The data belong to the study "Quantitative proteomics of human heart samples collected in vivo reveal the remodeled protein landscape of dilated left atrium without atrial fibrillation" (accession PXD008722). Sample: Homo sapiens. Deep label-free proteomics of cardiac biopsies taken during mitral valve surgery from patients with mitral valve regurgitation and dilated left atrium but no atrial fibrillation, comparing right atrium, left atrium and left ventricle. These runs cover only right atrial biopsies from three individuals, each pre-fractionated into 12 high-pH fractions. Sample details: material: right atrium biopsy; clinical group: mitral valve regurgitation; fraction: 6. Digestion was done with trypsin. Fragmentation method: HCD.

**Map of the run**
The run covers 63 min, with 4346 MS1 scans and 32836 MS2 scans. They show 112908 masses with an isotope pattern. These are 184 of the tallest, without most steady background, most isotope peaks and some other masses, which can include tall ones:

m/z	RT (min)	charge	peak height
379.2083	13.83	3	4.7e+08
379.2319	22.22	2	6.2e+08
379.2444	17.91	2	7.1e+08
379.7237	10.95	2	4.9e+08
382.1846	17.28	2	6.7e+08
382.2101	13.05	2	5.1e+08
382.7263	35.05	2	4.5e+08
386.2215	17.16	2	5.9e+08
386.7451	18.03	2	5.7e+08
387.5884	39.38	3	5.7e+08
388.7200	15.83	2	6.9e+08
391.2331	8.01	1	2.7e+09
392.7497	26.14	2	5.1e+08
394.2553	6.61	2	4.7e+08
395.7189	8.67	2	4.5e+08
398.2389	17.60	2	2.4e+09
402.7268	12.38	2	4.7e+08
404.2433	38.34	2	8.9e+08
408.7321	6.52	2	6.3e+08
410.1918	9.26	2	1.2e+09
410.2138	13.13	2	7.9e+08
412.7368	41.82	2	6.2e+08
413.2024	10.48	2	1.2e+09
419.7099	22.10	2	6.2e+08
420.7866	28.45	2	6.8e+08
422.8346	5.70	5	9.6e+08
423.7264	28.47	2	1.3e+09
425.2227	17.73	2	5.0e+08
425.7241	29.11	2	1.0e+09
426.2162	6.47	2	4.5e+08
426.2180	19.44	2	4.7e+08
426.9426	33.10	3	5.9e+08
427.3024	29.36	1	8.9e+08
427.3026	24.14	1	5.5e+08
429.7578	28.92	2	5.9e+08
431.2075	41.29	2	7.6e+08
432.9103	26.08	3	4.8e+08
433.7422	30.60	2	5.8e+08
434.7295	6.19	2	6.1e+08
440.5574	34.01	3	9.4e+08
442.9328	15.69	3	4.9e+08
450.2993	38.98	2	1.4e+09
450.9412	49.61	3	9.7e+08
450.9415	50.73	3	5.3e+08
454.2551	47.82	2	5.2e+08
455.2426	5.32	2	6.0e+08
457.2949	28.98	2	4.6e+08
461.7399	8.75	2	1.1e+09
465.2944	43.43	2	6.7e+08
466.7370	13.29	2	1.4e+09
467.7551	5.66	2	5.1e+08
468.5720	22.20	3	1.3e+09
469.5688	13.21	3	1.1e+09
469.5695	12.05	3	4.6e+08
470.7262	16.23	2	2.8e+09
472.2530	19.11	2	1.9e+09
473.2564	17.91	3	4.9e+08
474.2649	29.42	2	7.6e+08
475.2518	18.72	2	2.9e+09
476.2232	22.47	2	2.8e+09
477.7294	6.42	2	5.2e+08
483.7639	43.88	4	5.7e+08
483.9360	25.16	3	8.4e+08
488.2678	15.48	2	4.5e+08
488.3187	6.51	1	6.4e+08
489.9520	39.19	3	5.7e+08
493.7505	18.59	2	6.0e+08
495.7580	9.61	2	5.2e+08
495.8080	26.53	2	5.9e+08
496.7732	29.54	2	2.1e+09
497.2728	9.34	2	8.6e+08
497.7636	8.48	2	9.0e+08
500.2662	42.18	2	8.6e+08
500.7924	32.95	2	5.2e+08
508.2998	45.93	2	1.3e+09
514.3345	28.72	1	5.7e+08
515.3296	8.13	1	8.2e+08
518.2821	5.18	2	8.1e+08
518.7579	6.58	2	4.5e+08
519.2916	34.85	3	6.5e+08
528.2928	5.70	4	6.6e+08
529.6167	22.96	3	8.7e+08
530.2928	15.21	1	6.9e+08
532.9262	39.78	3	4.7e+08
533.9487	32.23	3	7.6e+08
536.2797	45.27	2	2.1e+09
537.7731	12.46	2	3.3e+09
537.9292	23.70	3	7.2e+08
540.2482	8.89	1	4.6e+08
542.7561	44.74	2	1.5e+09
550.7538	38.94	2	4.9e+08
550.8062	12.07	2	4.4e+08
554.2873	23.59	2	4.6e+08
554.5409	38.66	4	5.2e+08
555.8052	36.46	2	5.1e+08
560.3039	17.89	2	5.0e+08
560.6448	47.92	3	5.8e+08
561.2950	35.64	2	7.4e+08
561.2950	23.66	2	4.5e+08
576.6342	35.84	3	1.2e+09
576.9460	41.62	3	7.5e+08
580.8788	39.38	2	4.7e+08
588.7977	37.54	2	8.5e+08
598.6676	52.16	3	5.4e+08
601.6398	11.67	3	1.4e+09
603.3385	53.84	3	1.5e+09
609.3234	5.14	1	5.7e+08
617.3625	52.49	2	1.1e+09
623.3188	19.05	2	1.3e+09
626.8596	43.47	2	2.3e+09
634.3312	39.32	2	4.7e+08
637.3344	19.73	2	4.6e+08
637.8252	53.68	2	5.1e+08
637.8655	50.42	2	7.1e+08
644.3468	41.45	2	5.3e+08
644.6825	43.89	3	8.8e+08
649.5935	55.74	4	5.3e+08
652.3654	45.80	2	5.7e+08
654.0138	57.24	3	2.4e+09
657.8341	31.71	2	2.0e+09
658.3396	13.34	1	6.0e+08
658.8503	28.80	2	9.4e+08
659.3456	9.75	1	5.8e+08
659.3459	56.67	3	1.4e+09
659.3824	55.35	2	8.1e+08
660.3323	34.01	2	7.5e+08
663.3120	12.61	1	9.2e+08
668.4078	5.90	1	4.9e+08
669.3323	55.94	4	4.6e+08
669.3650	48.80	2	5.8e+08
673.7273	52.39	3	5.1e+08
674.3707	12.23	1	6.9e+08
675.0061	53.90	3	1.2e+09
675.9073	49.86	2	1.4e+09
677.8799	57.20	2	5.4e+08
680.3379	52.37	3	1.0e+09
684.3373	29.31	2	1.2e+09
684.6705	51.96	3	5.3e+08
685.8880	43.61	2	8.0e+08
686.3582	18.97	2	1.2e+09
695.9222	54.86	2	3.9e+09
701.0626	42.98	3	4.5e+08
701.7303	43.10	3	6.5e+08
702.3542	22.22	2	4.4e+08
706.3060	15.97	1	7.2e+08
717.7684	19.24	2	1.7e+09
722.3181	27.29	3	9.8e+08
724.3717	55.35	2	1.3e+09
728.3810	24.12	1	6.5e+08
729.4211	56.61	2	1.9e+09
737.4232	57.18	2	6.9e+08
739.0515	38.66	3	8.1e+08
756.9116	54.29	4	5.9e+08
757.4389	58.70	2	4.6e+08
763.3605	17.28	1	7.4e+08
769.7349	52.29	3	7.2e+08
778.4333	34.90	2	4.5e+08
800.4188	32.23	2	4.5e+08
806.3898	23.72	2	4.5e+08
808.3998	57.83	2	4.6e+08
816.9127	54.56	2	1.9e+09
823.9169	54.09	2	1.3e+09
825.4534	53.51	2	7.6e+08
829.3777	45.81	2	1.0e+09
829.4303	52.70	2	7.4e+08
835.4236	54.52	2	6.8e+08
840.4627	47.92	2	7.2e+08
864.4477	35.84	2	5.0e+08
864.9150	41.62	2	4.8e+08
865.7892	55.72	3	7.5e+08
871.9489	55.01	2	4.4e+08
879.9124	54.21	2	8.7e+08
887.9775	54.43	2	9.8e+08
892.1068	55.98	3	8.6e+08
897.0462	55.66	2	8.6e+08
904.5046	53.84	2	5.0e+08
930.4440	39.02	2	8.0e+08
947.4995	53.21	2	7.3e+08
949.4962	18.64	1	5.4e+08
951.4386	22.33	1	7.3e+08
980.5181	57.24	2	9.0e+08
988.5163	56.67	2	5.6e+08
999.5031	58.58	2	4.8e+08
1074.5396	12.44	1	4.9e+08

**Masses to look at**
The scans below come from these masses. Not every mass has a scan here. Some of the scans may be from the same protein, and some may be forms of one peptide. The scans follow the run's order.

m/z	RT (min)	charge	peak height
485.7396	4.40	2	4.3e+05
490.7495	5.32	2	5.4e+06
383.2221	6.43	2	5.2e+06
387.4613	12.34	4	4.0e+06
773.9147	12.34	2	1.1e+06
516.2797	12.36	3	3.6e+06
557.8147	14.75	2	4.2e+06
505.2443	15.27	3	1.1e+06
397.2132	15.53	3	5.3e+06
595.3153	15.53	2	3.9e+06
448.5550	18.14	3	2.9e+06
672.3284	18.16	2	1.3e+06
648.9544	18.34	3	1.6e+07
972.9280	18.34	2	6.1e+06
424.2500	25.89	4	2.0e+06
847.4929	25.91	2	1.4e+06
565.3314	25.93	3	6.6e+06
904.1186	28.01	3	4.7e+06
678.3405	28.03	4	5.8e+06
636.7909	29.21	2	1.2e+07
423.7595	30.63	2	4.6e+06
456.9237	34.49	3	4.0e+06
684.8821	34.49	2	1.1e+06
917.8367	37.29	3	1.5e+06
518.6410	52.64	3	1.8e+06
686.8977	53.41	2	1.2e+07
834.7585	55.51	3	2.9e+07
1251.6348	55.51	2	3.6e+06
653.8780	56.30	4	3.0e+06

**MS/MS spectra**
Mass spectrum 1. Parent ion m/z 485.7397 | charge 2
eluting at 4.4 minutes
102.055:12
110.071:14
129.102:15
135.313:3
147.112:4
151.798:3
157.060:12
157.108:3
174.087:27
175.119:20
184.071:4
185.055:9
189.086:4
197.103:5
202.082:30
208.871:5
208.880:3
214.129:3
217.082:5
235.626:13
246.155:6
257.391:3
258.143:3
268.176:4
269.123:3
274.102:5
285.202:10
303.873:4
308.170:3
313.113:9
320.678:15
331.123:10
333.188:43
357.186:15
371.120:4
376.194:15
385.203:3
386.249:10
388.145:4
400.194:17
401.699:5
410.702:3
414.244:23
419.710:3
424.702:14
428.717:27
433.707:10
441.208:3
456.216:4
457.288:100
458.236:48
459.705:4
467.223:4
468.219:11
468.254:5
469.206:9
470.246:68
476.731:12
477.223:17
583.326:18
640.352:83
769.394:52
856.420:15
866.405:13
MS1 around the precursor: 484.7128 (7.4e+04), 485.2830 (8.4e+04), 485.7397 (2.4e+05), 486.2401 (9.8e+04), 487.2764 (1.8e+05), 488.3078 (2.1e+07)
Rank 1: NSEGLHSAR (confident, 99%)
Peak assignments: y1 175.119, y2 246.155, y3 333.188, y4 470.246, y4^2+ 235.626, y5 583.326, y6 640.352, y6^2+ 320.678, y7 769.394, y7^2+ 385.203, y8 856.420, y8^2+ 428.717, b2 202.082, b3 331.123, b4 388.145, y1-H2O 157.108, y7-H2O^2+ 376.194, y8-H2O^2+ 419.710, b2-H2O 184.071, b2-NH3 185.055, b3-H2O 313.113, b4-NH3 371.120, a2 174.087, p-H2O^2+ 476.731, p-NH3^2+ 477.223, int. SE-CO 189.086, int. SE 217.082, int. SEG 274.102, int. GLH 308.170, imm(E) 102.055, imm(H) 110.071

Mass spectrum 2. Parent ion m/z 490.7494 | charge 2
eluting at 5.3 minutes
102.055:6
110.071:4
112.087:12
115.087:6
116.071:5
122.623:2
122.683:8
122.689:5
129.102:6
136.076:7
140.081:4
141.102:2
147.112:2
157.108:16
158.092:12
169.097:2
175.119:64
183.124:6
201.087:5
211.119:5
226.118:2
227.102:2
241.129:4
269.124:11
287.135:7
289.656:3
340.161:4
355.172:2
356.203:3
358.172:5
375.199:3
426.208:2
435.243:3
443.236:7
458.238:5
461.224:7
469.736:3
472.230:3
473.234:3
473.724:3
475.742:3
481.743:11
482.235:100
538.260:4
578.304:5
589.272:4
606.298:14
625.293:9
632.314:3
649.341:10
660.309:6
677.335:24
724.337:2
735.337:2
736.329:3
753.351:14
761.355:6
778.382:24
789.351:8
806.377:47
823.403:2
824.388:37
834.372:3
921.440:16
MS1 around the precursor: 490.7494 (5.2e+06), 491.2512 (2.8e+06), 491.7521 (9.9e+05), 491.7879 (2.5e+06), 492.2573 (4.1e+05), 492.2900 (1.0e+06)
Rank 1: RAQSYAER (confident, 99%)
Peak assignments: y1 175.119, y3 375.199, y4 538.260, y5 625.293, y6 753.351, y7 824.388, b3 356.203, b4 443.236, b5 606.298, b6 677.335, b7 806.377, y1-H2O 157.108, y1-NH3 158.092, y2-NH3 287.135, y3-NH3 358.172, y6-H2O 735.337, y6-NH3 736.329, b2-NH3 211.119, b4-NH3 426.208, b5-NH3 589.272, b6-NH3 660.309, b7-NH3 789.351, a5 578.304, a6 649.341, a7 778.382, p-H2O^2+ 481.743, p-NH3^2+ 482.235, int. AE 201.087, imm(E) 102.055, imm(R-NH3) 112.087, imm(Y) 136.076

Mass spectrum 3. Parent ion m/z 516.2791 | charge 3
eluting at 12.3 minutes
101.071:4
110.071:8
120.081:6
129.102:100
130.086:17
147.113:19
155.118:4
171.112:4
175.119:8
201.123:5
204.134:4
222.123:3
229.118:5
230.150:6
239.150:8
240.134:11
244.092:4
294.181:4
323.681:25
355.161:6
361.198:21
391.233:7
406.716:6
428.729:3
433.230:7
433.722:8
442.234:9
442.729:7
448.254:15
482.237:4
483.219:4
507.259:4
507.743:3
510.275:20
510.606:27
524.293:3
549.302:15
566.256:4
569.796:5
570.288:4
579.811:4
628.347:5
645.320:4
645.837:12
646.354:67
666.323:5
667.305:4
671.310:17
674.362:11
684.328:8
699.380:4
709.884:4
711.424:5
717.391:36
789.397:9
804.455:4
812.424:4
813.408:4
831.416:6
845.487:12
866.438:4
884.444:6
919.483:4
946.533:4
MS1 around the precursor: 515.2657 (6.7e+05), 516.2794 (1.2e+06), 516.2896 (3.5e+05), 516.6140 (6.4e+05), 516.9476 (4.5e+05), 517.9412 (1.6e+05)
Rank 1: QKDQTTKAPTGPFK (confident, 99%)
Peak assignments: y1 147.113, y2 294.181, y3 391.233, y4 448.254, y5 549.302, y6 646.354, y6^2+ 323.681, y7 717.391, y8 845.487, y9 946.533, y10^2+ 524.293, y12^2+ 645.837, y13^2+ 709.884, y1-H2O 129.102, y1-NH3 130.086, y6-H2O 628.347, y7-H2O 699.380, y11-NH3^2+ 579.811, b2-H2O 239.150, b2-NH3 240.134, b3-NH3 355.161, b4-H2O 482.237, b4-NH3 483.219, b6-H2O 684.328, b7-H2O 812.424, b7-NH3 813.408, b7-H2O^2+ 406.716, b8-NH3 884.444, b8-H2O^2+ 442.234, b8-NH3^2+ 442.729, b11-H2O^2+ 569.796, b11-NH3^2+ 570.288, a1 101.071, p-H2O^3+ 510.275, p-NH3^3+ 510.606, int. TK 230.150, int. DQ 244.092

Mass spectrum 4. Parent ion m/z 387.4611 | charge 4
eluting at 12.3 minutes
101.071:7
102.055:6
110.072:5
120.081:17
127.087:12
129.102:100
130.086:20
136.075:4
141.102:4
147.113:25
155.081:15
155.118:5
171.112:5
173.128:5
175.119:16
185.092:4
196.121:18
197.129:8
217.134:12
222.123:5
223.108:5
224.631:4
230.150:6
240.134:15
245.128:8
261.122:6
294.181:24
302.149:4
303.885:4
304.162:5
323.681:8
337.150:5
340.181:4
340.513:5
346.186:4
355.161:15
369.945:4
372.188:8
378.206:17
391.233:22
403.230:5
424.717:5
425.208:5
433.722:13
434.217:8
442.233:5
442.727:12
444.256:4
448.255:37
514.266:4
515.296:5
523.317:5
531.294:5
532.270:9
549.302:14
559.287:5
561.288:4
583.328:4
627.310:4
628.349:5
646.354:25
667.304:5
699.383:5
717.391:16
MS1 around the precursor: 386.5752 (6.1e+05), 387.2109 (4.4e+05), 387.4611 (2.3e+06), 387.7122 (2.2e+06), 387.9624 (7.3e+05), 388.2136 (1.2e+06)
Same neutral mass as scan 3, at another charge and at about the same time. Shared peaks include that scan's y1, y2, y3, y4, y5, y6, y6^2+ and y7.
Rank 1: QKDQTTKAPTGPFK (confident, 99%)
Peak assignments: y1 147.113, y2 294.181, y3 391.233, y3^2+ 196.121, y4 448.255, y4^2+ 224.631, y5 549.302, y6 646.354, y6^2+ 323.681, y7 717.391, b3 372.188, y1-H2O 129.102, y1-NH3 130.086, y5-H2O 531.294, y5-NH3 532.270, y6-H2O 628.349, y7-H2O 699.383, b2-NH3 240.134, b2-H2O^2+ 120.081, b3-NH3 355.161, b8-H2O^2+ 442.233, b8-NH3^2+ 442.727, a1 101.071, int. GP-CO 127.087, int. GP 155.081, int. PF-CO 217.134, int. TK 230.150, int. PF 245.128, int. GPF 302.149

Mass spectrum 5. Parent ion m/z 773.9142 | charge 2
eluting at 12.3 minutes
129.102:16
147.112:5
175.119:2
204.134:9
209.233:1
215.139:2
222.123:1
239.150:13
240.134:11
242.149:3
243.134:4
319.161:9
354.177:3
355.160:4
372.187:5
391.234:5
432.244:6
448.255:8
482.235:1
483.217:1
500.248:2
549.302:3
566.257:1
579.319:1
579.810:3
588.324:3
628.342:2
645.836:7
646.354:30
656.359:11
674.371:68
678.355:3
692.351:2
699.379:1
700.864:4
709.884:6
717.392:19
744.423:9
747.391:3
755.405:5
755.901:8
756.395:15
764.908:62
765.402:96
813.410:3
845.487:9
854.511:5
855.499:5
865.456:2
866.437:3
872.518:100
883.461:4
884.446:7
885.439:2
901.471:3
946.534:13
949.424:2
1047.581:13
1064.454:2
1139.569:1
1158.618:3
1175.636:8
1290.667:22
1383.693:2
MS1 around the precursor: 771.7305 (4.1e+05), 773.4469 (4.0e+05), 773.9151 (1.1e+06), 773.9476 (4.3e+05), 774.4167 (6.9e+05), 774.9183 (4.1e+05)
The same neutral mass as scan 4, in a different charge state and at about the same time. The peaks in common include that scan's b3, y1, y3, y4, y5, y6 and y7.
Rank 1: QKDQTTKAPTGPFK (confident, 99%)
Peak assignments: y1 147.112, y3 391.234, y4 448.255, y5 549.302, y6 646.354, y7 717.392, y8 845.487, y9 946.534, y10 1047.581, y11 1175.636, y11^2+ 588.324, y12 1290.667, y12^2+ 645.836, y13^2+ 709.884, b3 372.187, b4 500.248, b8 901.471, b13^2+ 700.864, y1-H2O 129.102, y6-H2O 628.342, y7-H2O 699.379, y11-NH3 1158.618, y11-H2O^2+ 579.319, y11-NH3^2+ 579.810, b2-H2O 239.150, b2-NH3 240.134, b3-H2O 354.177, b3-NH3 355.160, b4-H2O 482.235, b4-NH3 483.217, b7-NH3 813.410, b8-H2O 883.461, b8-NH3 884.446, b11-NH3 1139.569, b13-NH3 1383.693, b13-NH3^2+ 692.351, p-H2O^2+ 764.908, p-NH3^2+ 765.402

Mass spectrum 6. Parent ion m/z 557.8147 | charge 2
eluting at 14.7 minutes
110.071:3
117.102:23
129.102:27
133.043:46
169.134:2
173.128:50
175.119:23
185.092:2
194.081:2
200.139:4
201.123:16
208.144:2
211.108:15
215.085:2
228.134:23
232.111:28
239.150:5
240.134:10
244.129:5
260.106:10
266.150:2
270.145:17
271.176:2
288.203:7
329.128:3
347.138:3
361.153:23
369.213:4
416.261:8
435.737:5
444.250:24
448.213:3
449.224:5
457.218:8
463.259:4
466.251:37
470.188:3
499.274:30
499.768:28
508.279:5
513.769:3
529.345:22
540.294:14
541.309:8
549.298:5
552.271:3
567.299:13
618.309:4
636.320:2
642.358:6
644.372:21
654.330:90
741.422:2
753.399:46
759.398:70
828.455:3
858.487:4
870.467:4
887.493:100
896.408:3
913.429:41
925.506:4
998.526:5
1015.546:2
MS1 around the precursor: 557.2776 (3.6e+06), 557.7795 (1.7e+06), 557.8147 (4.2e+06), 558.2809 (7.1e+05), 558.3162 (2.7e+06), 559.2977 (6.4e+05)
Rank 1: VQKDDIQIR (confident, 99%)
Peak assignments: y1 175.119, y2 288.203, y3 416.261, y4 529.345, y5 644.372, y6 759.398, y7 887.493, y7^2+ 444.250, y8 1015.546, y8^2+ 508.279, b2 228.134, y2-NH3 271.176, y7-NH3 870.467, y7-NH3^2+ 435.737, y8-NH3 998.526, y8-H2O^2+ 499.274, y8-NH3^2+ 499.768, b2-NH3 211.108, a2 200.139, p-NH3^2+ 549.298, int. KD 244.129
Likely interfering peptide: SLC[+57.0215]VSTPGHR, charge 2, m/z 557.28; its peaks: b2 201.123, b3 361.153, y4 466.251, y5 567.299, y6 654.330, y7 753.399, y8 913.429

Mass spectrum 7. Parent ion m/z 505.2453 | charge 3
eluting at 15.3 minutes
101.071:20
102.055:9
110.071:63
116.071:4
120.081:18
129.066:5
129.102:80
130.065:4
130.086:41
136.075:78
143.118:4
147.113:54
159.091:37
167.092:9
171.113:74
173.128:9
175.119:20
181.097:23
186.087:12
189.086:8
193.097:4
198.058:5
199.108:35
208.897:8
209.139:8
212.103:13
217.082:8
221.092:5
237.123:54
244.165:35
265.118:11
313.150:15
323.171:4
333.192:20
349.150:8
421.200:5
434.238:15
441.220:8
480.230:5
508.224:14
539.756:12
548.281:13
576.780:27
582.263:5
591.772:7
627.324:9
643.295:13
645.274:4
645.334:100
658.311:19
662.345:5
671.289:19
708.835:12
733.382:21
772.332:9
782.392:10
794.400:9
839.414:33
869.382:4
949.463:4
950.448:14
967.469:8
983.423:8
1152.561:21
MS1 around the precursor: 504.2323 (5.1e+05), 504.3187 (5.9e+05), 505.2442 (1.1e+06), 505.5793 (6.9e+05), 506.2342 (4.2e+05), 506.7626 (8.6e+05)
Rank 1: PTYGQQGHPNTWK (confident, 99%)
Peak assignments: y1 147.113, y2 333.192, y3 434.238, y4 548.281, y5 645.334, y5^2+ 323.171, y6 782.392, y7 839.414, y8 967.469, y10 1152.561, y10^2+ 576.780, y11^2+ 658.311, y12^2+ 708.835, b2 199.108, b8 869.382, y1-H2O 129.102, y1-NH3 130.086, y5-H2O 627.324, y8-H2O 949.463, y8-NH3 950.448, y9-NH3^2+ 539.756, b2-H2O 181.097, b11-H2O^2+ 582.263, a2 171.113, int. GQ 186.087, int. YG-CO 193.097, int. PN 212.103, int. YG 221.092, int. TY-CO 237.123, int. TY 265.118, int. PNT 313.150, int. YGQ 349.150, imm(Q) 101.071, imm(H) 110.071, imm(Y) 136.075, imm(W) 159.091

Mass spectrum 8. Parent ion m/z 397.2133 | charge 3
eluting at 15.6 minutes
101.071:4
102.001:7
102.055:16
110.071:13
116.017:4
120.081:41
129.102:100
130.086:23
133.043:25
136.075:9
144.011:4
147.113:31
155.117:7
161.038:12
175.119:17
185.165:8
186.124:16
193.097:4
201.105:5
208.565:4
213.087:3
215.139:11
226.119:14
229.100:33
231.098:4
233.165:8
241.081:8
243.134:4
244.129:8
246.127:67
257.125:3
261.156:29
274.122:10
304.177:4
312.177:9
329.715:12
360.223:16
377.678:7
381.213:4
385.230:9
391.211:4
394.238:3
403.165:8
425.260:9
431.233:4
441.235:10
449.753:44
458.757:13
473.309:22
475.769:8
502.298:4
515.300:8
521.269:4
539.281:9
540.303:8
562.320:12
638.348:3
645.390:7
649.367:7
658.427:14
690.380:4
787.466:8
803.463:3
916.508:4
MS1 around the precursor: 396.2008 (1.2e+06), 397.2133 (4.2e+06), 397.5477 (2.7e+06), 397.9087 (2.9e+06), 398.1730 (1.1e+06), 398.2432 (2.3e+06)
Rank 1: C[+57.0215]LEEGKLVNK (confident, 99%)
Peak assignments: y1 147.113, y2 261.156, y3 360.223, y4 473.309, y6 658.427, y6^2+ 329.715, y7 787.466, y7^2+ 394.238, y8 916.508, y8^2+ 458.757, y9^2+ 515.300, b2 274.122, b3 403.165, y1-H2O 129.102, y1-NH3 130.086, y2-NH3 244.129, y7-H2O^2+ 385.230, y8-H2O^2+ 449.753, a1 133.043, a2 246.127, p-H2O^3+ 391.211, int. GK 186.124, int. LE-CO 215.139, int. LE 243.134, imm(E) 102.055
Likely interfering peptide: FRHVFGQAVK, charge 3, m/z 396.89; its peaks: b2 304.177, b3 441.235, y5 502.298, b4 540.303, y6 649.367

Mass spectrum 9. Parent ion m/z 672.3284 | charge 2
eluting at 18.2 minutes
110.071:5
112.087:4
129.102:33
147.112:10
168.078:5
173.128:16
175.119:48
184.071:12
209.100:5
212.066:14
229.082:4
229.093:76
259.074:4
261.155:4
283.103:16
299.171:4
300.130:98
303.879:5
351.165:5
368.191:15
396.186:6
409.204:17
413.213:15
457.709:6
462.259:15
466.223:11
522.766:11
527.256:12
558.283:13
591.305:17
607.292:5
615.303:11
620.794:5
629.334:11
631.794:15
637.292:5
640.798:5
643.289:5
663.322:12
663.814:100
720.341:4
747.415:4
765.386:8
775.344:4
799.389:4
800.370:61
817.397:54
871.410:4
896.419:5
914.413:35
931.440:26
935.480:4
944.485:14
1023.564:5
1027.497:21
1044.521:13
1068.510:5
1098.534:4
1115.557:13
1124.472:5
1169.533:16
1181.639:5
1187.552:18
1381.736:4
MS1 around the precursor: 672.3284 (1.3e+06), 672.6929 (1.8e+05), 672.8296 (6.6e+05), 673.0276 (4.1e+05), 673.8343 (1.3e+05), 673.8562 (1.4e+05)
Rank 1: NNALNPEEMRR (confident, 99%)
Peak assignments: y1 175.119, y3 462.259, y4 591.305, y5 720.341, y6 817.397, y6^2+ 409.204, y7 931.440, y7^2+ 466.223, y8 1044.521, y8^2+ 522.766, y9 1115.557, y9^2+ 558.283, y10^2+ 615.303, b2 229.093, b3 300.130, b4 413.213, b5 527.256, b10 1169.533, y6-H2O 799.389, y6-NH3 800.370, y7-NH3 914.413, y7-NH3^2+ 457.709, y8-NH3 1027.497, y9-NH3 1098.534, b2-NH3 212.066, b3-NH3 283.103, b4-NH3 396.186, p-H2O^2+ 663.322, p-NH3^2+ 663.814, int. NAL 299.171, int. PEEMR 643.289, imm(R-NH3) 112.087

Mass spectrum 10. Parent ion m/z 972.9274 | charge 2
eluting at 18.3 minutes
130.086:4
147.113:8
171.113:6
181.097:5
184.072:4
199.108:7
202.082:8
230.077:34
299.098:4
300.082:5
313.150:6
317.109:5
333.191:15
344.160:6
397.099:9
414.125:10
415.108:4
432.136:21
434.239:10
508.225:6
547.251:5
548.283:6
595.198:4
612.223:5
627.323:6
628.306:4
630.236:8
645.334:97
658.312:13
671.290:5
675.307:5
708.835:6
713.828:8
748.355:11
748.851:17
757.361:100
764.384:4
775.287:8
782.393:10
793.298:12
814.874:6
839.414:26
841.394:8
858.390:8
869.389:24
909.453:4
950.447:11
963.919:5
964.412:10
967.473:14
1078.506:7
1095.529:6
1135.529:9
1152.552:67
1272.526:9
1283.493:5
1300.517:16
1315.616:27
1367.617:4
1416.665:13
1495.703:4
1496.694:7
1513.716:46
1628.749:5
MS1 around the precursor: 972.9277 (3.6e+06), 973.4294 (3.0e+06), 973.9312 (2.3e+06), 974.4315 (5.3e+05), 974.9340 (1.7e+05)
Compared with scan 7, this peptide measures about 431.13 Da heavier. Shared peaks include that scan's y4, y5, y6, y7, y8, y10, y11^2+ and y12^2+. Shifted by that mass: that scan's b2 to 630.236 (b6 here), b8 to 1300.517 (b12 here).
Rank 1: NDSDPTYGQQGHPNTWK (confident, 99%)
Peak assignments: y1 147.113, y2 333.191, y3 434.239, y4 548.283, y5 645.334, y6 782.393, y7 839.414, y8 967.473, y9 1095.529, y10 1152.552, y11 1315.616, y11^2+ 658.312, y12 1416.665, y12^2+ 708.835, y13 1513.716, y13^2+ 757.361, y14 1628.749, y14^2+ 814.874, y15^2+ 858.390, b2 230.077, b3 317.109, b4 432.136, b6 630.236, b7 793.298, b12 1300.517, y1-NH3 130.086, y5-H2O 627.323, y5-NH3 628.306, y6-H2O 764.384, y8-NH3 950.447, y9-NH3 1078.506, y10-NH3 1135.529, y13-H2O 1495.703, y13-NH3 1496.694, y13-H2O^2+ 748.355, y13-NH3^2+ 748.851, b3-H2O 299.098, b3-NH3 300.082, b4-H2O 414.125, b4-NH3 415.108, b6-H2O 612.223, b7-H2O 775.287, b12-NH3 1283.493, a2 202.082, a12 1272.526, p-H2O^2+ 963.919, p-NH3^2+ 964.412, int. PT-CO 171.113, int. PT-H2O 181.097, int. PT 199.108, int. PNT 313.150, int. PTYGQ 547.251, int. PTYGQQ 675.307

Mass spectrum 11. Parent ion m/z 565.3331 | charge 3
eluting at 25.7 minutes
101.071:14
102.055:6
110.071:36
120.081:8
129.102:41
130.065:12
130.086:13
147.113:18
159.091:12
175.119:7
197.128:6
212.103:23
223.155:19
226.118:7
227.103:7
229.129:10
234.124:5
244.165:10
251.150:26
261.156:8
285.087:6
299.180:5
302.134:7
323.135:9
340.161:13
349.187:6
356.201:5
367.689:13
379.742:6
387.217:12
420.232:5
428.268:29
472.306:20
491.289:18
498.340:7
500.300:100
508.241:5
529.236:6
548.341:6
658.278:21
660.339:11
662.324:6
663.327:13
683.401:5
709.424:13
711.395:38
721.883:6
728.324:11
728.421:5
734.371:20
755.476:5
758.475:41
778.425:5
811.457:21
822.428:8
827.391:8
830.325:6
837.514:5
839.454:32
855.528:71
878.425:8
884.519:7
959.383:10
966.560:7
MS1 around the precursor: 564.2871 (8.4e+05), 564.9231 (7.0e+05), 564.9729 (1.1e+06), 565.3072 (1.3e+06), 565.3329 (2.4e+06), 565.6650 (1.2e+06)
Rank 1: RMVIPNQPPLTATKK (confident, 99%)
Peak assignments: y1 147.113, y5 548.341, y7 758.475, y7^2+ 379.742, y8 855.528, y8^2+ 428.268, b3 387.217, b4 500.300, b5^2+ 299.180, b6 711.395, b6^2+ 356.201, b7 839.454, b7^2+ 420.232, y1-H2O 129.102, y1-NH3 130.086, y8-H2O 837.514, y9-NH3 966.560, b7-NH3 822.428, a4 472.306, a6 683.401, a7 811.457, int. PN 212.103, int. QP 226.118, int. PNQ 340.161, imm(Q) 101.071

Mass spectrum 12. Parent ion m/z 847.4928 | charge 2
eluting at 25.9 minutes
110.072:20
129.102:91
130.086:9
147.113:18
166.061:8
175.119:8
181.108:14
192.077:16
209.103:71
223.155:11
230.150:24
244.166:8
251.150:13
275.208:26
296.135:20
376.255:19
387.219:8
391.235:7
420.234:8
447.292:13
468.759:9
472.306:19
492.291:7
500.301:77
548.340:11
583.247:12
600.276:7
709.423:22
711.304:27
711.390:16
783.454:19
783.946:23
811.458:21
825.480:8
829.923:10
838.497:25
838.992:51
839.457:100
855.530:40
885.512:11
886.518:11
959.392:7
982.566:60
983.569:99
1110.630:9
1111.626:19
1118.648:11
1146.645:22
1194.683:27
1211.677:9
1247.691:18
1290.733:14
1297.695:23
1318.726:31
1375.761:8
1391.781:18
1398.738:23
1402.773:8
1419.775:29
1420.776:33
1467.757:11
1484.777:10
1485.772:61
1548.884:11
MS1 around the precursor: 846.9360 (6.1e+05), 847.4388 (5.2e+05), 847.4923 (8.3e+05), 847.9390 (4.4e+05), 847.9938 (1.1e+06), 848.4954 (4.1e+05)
Same neutral mass as scan 11, at another charge and at about the same time. The peaks in common include that scan's b3, b4, b6, b7, b7^2+, y1, y5 and y8.
Rank 1: RMVIPNQPPLTATKK (confident, 99%)
Peak assignments: y1 147.113, y2 275.208, y3 376.255, y4 447.292, y5 548.340, y8 855.530, y11 1194.683, b3 387.219, b4 500.301, b6 711.390, b7 839.457, b7^2+ 420.234, b8^2+ 468.759, b10 1146.645, b11 1247.691, b12 1318.726, b13 1419.775, y1-H2O 129.102, y1-NH3 130.086, y12-NH3 1290.733, a4 472.306, a7 811.458, a10 1118.648, a13 1391.781, int. TK 230.150, b13 13C 1420.776

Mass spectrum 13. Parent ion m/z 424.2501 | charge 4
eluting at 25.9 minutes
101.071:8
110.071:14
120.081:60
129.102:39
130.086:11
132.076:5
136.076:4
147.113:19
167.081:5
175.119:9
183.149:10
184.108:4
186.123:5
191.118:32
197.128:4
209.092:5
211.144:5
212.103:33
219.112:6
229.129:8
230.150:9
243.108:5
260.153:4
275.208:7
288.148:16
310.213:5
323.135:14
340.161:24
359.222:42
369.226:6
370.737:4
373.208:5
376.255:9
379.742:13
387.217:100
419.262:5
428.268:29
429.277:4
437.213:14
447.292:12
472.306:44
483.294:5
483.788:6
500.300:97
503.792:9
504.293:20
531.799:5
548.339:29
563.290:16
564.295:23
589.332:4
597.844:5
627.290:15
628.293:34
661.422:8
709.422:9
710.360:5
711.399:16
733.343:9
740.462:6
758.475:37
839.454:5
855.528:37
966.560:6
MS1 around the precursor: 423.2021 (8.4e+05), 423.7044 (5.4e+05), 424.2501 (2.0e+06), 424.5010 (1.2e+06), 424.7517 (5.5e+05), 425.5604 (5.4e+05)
Same neutral mass as scan 12, at another charge and at about the same time. Recurring here: that scan's b6, b7, y1, y2, y3, y4, y5 and y8.
Rank 1: RMVIPNQPPLTATKK (confident, 99%)
Peak assignments: y1 147.113, y2 275.208, y3 376.255, y4 447.292, y5 548.339, y6 661.422, y7 758.475, y7^2+ 379.742, y8 855.528, y8^2+ 428.268, y11^2+ 597.844, b2 288.148, b3 387.217, b4 500.300, b6 711.399, b7 839.454, y1-H2O 129.102, y1-NH3 130.086, y4-H2O 429.277, y7-H2O 740.462, y7-H2O^2+ 370.737, y8-H2O^2+ 419.262, y9-NH3 966.560, y9-H2O^2+ 483.294, y9-NH3^2+ 483.788, y11-NH3^2+ 589.332, a2 260.153, a3 359.222, a4 472.306, int. IP-CO 183.149, int. PN-CO 184.108, int. IP 211.144, int. PN 212.103, int. TK 230.150, int. NQ 243.108, int. VIP 310.213, int. PNQ 340.161, int. PNQP 437.213, imm(Q) 101.071

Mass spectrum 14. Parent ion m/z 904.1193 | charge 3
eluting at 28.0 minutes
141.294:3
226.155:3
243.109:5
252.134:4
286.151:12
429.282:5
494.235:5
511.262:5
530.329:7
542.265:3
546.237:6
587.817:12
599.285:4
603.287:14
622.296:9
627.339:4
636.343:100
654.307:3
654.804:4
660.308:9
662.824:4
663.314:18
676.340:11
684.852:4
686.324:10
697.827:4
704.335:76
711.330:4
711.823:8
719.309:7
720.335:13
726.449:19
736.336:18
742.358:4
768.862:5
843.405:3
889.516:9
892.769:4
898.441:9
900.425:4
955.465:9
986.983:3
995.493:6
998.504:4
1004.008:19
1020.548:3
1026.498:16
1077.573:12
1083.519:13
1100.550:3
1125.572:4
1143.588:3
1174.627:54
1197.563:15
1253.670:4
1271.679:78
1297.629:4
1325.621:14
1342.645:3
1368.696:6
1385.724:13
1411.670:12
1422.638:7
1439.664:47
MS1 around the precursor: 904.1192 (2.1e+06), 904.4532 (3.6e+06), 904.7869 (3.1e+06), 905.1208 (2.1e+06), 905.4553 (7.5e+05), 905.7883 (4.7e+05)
Rank 1: REPGYTPPGAGNQNPPGMYPVTGPKK (confident, 99%)
Peak assignments: y4 429.282, y5 530.329, y7 726.449, y8 889.516, y9 1020.548, y10 1077.573, y11 1174.627, y11^2+ 587.817, y12 1271.679, y12^2+ 636.343, y13 1385.724, y20^2+ 1004.008, b2 286.151, b5 603.287, b6 704.335, b8 898.441, b9 955.465, b10 1026.498, b11 1083.519, b11^2+ 542.265, b12 1197.563, b12^2+ 599.285, b13 1325.621, b13^2+ 663.314, b14 1439.664, b14^2+ 720.335, b15^2+ 768.862, y12-H2O 1253.670, y12-H2O^2+ 627.339, y13-NH3 1368.696, y13-NH3^2+ 684.852, y20-NH3^2+ 995.493, b6-H2O 686.324, b13-H2O^2+ 654.307, b13-NH3^2+ 654.804, b14-NH3 1422.638, b14-H2O^2+ 711.330, b14-NH3^2+ 711.823, a6 676.340, a10 998.504, a13 1297.629, a14 1411.670, int. PK 226.155, int. NQ 243.109, int. PPG 252.134, int. PPGAGN 494.235, int. PPGMY 546.237

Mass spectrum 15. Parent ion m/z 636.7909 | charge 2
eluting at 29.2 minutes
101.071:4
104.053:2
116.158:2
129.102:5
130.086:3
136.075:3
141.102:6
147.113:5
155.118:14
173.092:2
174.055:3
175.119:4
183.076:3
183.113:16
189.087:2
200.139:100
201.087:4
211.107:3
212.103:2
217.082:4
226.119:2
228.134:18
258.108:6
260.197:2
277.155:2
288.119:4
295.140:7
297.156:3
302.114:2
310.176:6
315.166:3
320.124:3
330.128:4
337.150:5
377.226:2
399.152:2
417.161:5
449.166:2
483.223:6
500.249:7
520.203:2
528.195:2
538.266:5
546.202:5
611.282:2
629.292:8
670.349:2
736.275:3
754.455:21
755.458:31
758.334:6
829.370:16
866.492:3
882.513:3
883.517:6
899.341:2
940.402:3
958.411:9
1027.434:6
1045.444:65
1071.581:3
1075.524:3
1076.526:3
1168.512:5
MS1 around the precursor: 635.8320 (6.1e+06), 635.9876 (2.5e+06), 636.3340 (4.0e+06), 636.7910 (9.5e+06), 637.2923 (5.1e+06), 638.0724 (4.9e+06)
Rank 1: no confident match

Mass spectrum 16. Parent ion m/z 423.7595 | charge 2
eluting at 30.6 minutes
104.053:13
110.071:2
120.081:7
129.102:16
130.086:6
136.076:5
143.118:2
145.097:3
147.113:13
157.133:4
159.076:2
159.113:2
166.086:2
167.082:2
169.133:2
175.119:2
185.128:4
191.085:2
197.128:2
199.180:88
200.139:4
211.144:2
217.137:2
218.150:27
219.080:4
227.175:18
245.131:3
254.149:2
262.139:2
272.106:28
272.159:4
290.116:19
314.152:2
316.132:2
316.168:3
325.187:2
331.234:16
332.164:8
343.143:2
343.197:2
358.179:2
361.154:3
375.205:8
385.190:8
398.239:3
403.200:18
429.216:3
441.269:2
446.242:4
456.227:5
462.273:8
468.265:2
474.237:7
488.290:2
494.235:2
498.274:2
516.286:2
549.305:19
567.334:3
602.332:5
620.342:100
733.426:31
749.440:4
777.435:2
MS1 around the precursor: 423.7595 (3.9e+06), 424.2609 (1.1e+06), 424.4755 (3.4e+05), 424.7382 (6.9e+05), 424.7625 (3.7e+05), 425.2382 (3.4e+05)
Rank 1: LLASMLAK (confident, 99%)
Peak assignments: y1 147.113, y2 218.150, y3 331.234, y4 462.273, y5 549.305, y6 620.342, y7 733.426, b2 227.175, b5 516.286, y1-H2O 129.102, y1-NH3 130.086, y2-H2O 200.139, y6-H2O 602.332, b5-H2O 498.274, a2 199.180, a5 488.290, int. LA-CO 157.133, int. AS 159.076, int. LA 185.128, int. SM-CO 191.085, int. ML-CO 217.137, int. SM 219.080, int. ML 245.131, int. LAS-H2O 254.149, int. ASM-H2O 272.106, int. LAS 272.159, int. ASM 290.116, int. SML-H2O 314.152, int. MLA 316.168, int. SML 332.164, int. LASM 403.200, imm(M) 104.053

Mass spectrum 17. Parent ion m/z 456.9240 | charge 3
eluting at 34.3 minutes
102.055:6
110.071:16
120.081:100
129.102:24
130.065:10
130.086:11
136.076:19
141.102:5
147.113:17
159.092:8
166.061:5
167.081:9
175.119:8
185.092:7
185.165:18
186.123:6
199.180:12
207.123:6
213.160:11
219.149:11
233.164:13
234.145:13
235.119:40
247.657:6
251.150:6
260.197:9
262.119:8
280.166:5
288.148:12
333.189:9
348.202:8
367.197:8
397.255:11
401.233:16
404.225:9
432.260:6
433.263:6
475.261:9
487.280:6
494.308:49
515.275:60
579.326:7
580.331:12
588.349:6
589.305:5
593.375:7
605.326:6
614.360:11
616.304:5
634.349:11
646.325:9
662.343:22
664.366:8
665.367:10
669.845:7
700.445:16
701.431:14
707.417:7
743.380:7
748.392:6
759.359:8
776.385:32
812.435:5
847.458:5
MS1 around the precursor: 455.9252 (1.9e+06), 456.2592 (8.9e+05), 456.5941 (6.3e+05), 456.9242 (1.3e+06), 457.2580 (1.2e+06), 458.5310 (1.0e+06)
Rank 1: RMLNFNVPHIK (confident, 99%)
Peak assignments: y1 147.113, y2 260.197, y3 397.255, y4 494.308, y4^2+ 247.657, y5 593.375, y6 707.417, b2 288.148, b3 401.233, b4 515.275, b5 662.343, b6 776.385, y1-H2O 129.102, y1-NH3 130.086, b6-NH3 759.359, a4 487.280, a5 634.349, a6 748.392, int. PH-CO 207.123, int. PH 235.119, int. HI 251.150, int. NF 262.119, int. PHI 348.202, imm(H) 110.071, imm(F) 120.081

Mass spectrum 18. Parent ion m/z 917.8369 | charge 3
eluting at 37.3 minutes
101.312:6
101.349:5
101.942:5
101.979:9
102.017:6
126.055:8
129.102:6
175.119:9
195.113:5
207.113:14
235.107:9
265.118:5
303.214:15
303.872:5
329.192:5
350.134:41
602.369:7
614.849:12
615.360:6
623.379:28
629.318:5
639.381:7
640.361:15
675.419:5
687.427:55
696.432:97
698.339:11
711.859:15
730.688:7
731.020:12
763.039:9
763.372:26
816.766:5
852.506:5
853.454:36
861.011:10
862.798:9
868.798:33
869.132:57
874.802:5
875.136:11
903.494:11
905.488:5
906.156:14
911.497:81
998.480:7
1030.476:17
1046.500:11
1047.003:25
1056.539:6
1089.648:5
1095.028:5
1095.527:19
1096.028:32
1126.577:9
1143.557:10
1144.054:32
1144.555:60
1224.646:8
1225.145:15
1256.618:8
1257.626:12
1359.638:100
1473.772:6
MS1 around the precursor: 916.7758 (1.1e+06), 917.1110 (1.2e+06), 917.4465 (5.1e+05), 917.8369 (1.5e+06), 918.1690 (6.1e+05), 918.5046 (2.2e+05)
Rank 1: MIMATNRPDTLDPALLRPGRLDRK at M+1 (possible, 60%); or other (possible, 40%)
Peak assignments: y2 303.214, y5 687.427, y12^2+ 696.432, y15^2+ 861.011, b9 1030.476, b12 1359.638, b22^2+ 1224.646, y1-H2O 129.102, y15-NH3^2+ 852.506, p-H2O^3+ 911.497, b22^2+ 13C 1225.145

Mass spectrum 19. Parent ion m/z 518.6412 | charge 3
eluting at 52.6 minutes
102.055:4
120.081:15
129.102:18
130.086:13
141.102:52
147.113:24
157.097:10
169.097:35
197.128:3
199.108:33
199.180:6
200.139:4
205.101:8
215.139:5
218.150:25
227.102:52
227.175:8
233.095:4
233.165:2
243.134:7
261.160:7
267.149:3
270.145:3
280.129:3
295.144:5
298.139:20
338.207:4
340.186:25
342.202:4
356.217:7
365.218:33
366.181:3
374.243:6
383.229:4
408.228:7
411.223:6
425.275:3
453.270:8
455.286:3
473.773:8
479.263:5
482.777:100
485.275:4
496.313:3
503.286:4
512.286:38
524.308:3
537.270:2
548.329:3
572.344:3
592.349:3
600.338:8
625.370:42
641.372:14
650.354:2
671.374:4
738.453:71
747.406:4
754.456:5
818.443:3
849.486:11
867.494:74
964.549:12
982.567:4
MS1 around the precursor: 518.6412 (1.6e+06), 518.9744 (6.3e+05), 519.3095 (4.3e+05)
Rank 1: TMLLLDILPSRGPK (probable, 90%)
Peak assignments: y1 147.113, y6 641.372, y7 754.456, y9 982.567, y10^2+ 548.329, b2 233.095, b5 572.344, y1-H2O 129.102, y1-NH3 130.086, y9-H2O 964.549, y9-H2O^2+ 482.777, a2 205.101, int. LLD 342.202, int. LLLD 455.286

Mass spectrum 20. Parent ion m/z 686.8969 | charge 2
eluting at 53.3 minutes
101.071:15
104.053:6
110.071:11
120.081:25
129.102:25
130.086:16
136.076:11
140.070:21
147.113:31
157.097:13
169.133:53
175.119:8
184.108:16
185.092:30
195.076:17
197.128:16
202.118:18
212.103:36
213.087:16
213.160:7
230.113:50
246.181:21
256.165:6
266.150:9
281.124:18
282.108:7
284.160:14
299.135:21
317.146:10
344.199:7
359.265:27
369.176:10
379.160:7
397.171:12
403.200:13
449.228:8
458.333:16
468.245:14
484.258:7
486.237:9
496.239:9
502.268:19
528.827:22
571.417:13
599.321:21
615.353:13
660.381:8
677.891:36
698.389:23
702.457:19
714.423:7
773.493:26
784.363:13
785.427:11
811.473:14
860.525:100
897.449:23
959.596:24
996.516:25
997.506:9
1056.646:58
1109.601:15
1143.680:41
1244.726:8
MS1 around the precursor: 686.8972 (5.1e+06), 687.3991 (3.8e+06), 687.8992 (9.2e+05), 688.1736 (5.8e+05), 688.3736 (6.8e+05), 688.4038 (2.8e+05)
Rank 1: QTSPVSAMLVLVK (confident, 99%)
Peak assignments: y1 147.113, y2 246.181, y3 359.265, y4 458.333, y5 571.417, y6 702.457, y7 773.493, y8 860.525, y9 959.596, y10 1056.646, y10^2+ 528.827, y11 1143.680, y12 1244.726, b2 230.113, b3 317.146, y1-H2O 129.102, y1-NH3 130.086, b2-H2O 212.103, b2-NH3 213.087, b3-H2O 299.135, b4-NH3 397.171, b5-NH3 496.239, b8-H2O 784.363, b9-H2O 897.449, b10-H2O 996.516, b10-NH3 997.506, b11-H2O 1109.601, a1 101.071, a2 202.118, p-H2O^2+ 677.891, int. SP-CO 157.097, int. PV-CO 169.133, int. SP 185.092, int. PV 197.128, int. LV 213.160, int. SPV-H2O 266.150, int. SPV 284.160, int. MLV 344.199, int. SAML 403.200, int. PVSAM 486.237, int. PVSAML 599.321, imm(M) 104.053

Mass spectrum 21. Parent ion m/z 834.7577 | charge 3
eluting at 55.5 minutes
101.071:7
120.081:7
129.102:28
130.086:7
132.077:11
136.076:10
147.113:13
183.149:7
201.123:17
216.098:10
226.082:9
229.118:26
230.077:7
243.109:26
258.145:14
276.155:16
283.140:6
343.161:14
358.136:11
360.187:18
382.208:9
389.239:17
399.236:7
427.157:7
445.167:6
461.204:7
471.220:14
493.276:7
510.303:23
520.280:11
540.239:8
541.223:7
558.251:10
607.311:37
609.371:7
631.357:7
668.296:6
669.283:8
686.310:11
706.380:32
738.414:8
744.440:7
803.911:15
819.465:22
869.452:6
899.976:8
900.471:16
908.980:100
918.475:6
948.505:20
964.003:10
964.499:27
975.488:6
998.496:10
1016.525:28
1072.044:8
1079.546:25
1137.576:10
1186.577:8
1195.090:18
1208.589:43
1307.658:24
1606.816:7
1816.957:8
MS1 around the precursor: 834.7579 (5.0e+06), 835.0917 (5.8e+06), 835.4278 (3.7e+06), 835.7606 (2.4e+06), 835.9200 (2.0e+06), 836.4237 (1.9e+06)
Rank 1: IDNQSQPLGNKVEMEIVSMLEK (confident, 99%)
Peak assignments: y1 147.113, y2 276.155, y3 389.239, y4 520.280, y5 607.311, y6 706.380, y7 819.465, y8 948.505, y9 1079.546, y10 1208.589, y11 1307.658, y14 1606.816, y14^2+ 803.911, y16 1816.957, y16^2+ 908.980, y18^2+ 1016.525, y20^2+ 1137.576, y21^2+ 1195.090, b2 229.118, b3 343.161, b4 471.220, b5 558.251, b6 686.310, y1-H2O 129.102, y1-NH3 130.086, y2-H2O 258.145, y16-H2O^2+ 899.976, y16-NH3^2+ 900.471, y17-H2O^2+ 964.003, y17-NH3^2+ 964.499, y19-NH3^2+ 1072.044, y21-NH3^2+ 1186.577, b5-H2O 540.239, b5-NH3 541.223, b6-H2O 668.296, b6-NH3 669.283, a2 201.123, int. QS 216.098, int. DN 230.077, int. NQ 243.109, int. DNQ 358.136, int. PLGN 382.208, int. GNKV 399.236, int. DNQS 445.167, int. SMLE 461.204, int. PLGNK 510.303, int. PLGNKV 609.371, imm(Q) 101.071

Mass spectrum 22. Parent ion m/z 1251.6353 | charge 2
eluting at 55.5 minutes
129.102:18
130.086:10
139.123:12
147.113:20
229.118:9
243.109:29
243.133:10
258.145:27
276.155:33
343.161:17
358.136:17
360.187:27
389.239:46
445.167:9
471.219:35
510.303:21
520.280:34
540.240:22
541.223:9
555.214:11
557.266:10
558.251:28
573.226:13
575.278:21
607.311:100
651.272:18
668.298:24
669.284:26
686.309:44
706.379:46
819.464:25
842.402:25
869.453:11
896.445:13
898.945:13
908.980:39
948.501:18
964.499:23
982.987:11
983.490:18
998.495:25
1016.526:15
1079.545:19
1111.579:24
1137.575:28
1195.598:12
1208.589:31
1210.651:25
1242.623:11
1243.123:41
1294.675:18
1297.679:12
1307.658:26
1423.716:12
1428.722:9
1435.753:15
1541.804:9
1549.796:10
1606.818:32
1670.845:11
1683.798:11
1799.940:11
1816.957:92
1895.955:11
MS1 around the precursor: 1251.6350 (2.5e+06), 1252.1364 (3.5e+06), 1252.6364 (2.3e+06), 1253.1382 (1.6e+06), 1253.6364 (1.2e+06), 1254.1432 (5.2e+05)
Same neutral mass as scan 21, at another charge and at about the same time. The peaks in common include scan 21's y9, y10, y11, y14, y16, y16^2+, y18^2+ and y20^2+.
Rank 1: IDNQSQPLGNKVEMEIVSMLEK (confident, 99%)
Peak assignments: y1 147.113, y2 276.155, y3 389.239, y4 520.280, y5 607.311, y6 706.379, y7 819.464, y8 948.501, y9 1079.545, y10 1208.589, y11 1307.658, y12 1435.753, y13 1549.796, y14 1606.818, y16 1816.957, y16^2+ 908.980, y18^2+ 1016.526, y20^2+ 1137.575, b2 229.118, b3 343.161, b4 471.219, b5 558.251, b6 686.309, b8 896.445, b11 1195.598, b12 1294.675, b13 1423.716, b15 1683.798, b15^2+ 842.402, b16^2+ 898.945, b17 1895.955, y1-H2O 129.102, y1-NH3 130.086, y2-H2O 258.145, y16-NH3 1799.940, y17-NH3^2+ 964.499, b5-H2O 540.240, b5-NH3 541.223, b6-H2O 668.298, b6-NH3 669.284, b18-H2O^2+ 982.987, b18-NH3^2+ 983.490, p-H2O^2+ 1242.623, p-NH3^2+ 1243.123, int. NQ 243.109, int. EI 243.133, int. DNQ 358.136, int. DNQS 445.167, int. PLGNK 510.303

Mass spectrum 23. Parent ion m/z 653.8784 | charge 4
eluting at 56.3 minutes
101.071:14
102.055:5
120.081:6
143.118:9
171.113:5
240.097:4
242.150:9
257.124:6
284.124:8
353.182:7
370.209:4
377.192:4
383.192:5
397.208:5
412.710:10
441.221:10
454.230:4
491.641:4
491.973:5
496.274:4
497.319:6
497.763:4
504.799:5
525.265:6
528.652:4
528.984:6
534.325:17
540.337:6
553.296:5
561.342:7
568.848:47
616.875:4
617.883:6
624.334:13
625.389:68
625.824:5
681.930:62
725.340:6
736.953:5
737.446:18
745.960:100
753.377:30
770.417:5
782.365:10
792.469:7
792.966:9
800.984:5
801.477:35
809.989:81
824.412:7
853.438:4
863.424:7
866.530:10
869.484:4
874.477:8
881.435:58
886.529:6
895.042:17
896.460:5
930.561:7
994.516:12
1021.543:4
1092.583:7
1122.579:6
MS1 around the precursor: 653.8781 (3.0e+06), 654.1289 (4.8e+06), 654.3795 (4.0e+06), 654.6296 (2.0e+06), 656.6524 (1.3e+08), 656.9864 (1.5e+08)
Rank 1: VPADLGAEAGLQQLLGALRELPRPK (likely, 75%); or PVADLGAEAGLQQLLGALRELPRPK (unlikely, 20%)
The peaks leave doubt about the order of one residue pair.
Peak assignments (first sequence): y4 497.319, y9^2+ 540.337, y10^2+ 568.848, y11^2+ 625.389, y12^2+ 681.930, y13^2+ 745.960, y14^2+ 809.989, y15^2+ 866.530, y16^2+ 895.042, y17^2+ 930.561, b4 383.192, b5 496.274, b6 553.296, b7 624.334, b8 753.377, b9 824.412, b10 881.435, b11 994.516, b12 1122.579, y11-NH3^2+ 616.875, y13-H2O^2+ 736.953, y13-NH3^2+ 737.446, y14-H2O^2+ 800.984, y14-NH3^2+ 801.477, y16-NH3^2+ 886.529, b10-H2O 863.424, a10 853.438, int. LG-CO 143.118, int. LG 171.113, int. LQ 242.150, int. QQ 257.124, int. PAD 284.124, int. LQQ 370.209, int. PADL 397.208, int. PADLG 454.230, int. PADLGA 525.265, imm(Q) 101.071, imm(E) 102.055

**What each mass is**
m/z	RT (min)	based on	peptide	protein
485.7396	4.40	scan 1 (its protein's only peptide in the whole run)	NSEGLHSAR	PLA2G4A (rests on one peptide)
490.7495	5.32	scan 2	RAQSYAER	PRPSAP1
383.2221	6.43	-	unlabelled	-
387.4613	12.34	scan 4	QKDQTTKAPTGPFK	TMOD1
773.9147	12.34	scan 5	QKDQTTKAPTGPFK	TMOD1
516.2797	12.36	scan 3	QKDQTTKAPTGPFK	TMOD1
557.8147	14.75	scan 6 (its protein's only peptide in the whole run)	VQKDDIQIR	NFKB1 (rests on one peptide)
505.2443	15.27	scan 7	PTYGQQGHPNTWK	LPP
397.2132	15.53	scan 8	C[+57.0215]LEEGKLVNK	NDUFA8
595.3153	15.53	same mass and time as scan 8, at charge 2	C[+57.0215]LEEGKLVNK	NDUFA8
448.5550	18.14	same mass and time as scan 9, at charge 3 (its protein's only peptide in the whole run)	NNALNPEEMRR	KPNA6 (rests on one peptide)
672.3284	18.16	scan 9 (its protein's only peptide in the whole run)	NNALNPEEMRR	KPNA6 (rests on one peptide)
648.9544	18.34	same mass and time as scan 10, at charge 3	NDSDPTYGQQGHPNTWK	LPP
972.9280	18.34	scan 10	NDSDPTYGQQGHPNTWK	LPP
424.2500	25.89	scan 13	RMVIPNQPPLTATKK	LPP
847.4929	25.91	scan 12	RMVIPNQPPLTATKK	LPP
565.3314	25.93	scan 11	RMVIPNQPPLTATKK	LPP
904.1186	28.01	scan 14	REPGYTPPGAGNQNPPGMYPVTGPKK	LPP
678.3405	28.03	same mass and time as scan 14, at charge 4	REPGYTPPGAGNQNPPGMYPVTGPKK	LPP
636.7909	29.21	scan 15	unlabelled	-
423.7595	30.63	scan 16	LLASMLAK	PRPSAP1
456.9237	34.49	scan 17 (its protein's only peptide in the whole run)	RMLNFNVPHIK	SCFD1 (rests on one peptide)
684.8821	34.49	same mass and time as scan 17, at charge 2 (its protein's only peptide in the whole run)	RMLNFNVPHIK	SCFD1 (rests on one peptide)
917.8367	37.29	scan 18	MIMATNRPDTLDPALLRPGRLDRK at M+1 (uncertain)	PSMC6, if the peptide is right
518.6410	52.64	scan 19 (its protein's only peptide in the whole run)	TMLLLDILPSRGPK	CRADD (rests on one peptide)
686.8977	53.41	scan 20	QTSPVSAMLVLVK	EFEMP1
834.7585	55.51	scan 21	IDNQSQPLGNKVEMEIVSMLEK	TMOD1
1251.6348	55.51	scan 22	IDNQSQPLGNKVEMEIVSMLEK	TMOD1
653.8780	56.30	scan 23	VPADLGAEAGLQQLLGALRELPRPK (uncertain)	SPR, if the peptide is right

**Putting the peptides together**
- Scans 2 and 16: 2 peptides of Phosphoribosyl pyrophosphate synthase-associated protein 1 (PRPSAP1, Q14558). These scans cover residues 117-124 and 183-190 of its 356 residues.
- Scans 3, 4, 5, 21 and 22: 2 peptides of Tropomodulin-1 (TMOD1, P28289). These scans cover residues 50-63 and 287-308 of its 359 residues.
- Scans 7, 10, 11, 12, 13 and 14: 4 peptides of Lipoma-preferred partner (LPP, Q93052). These scans cover residues 163-177 and 311-353 of its 612 residues.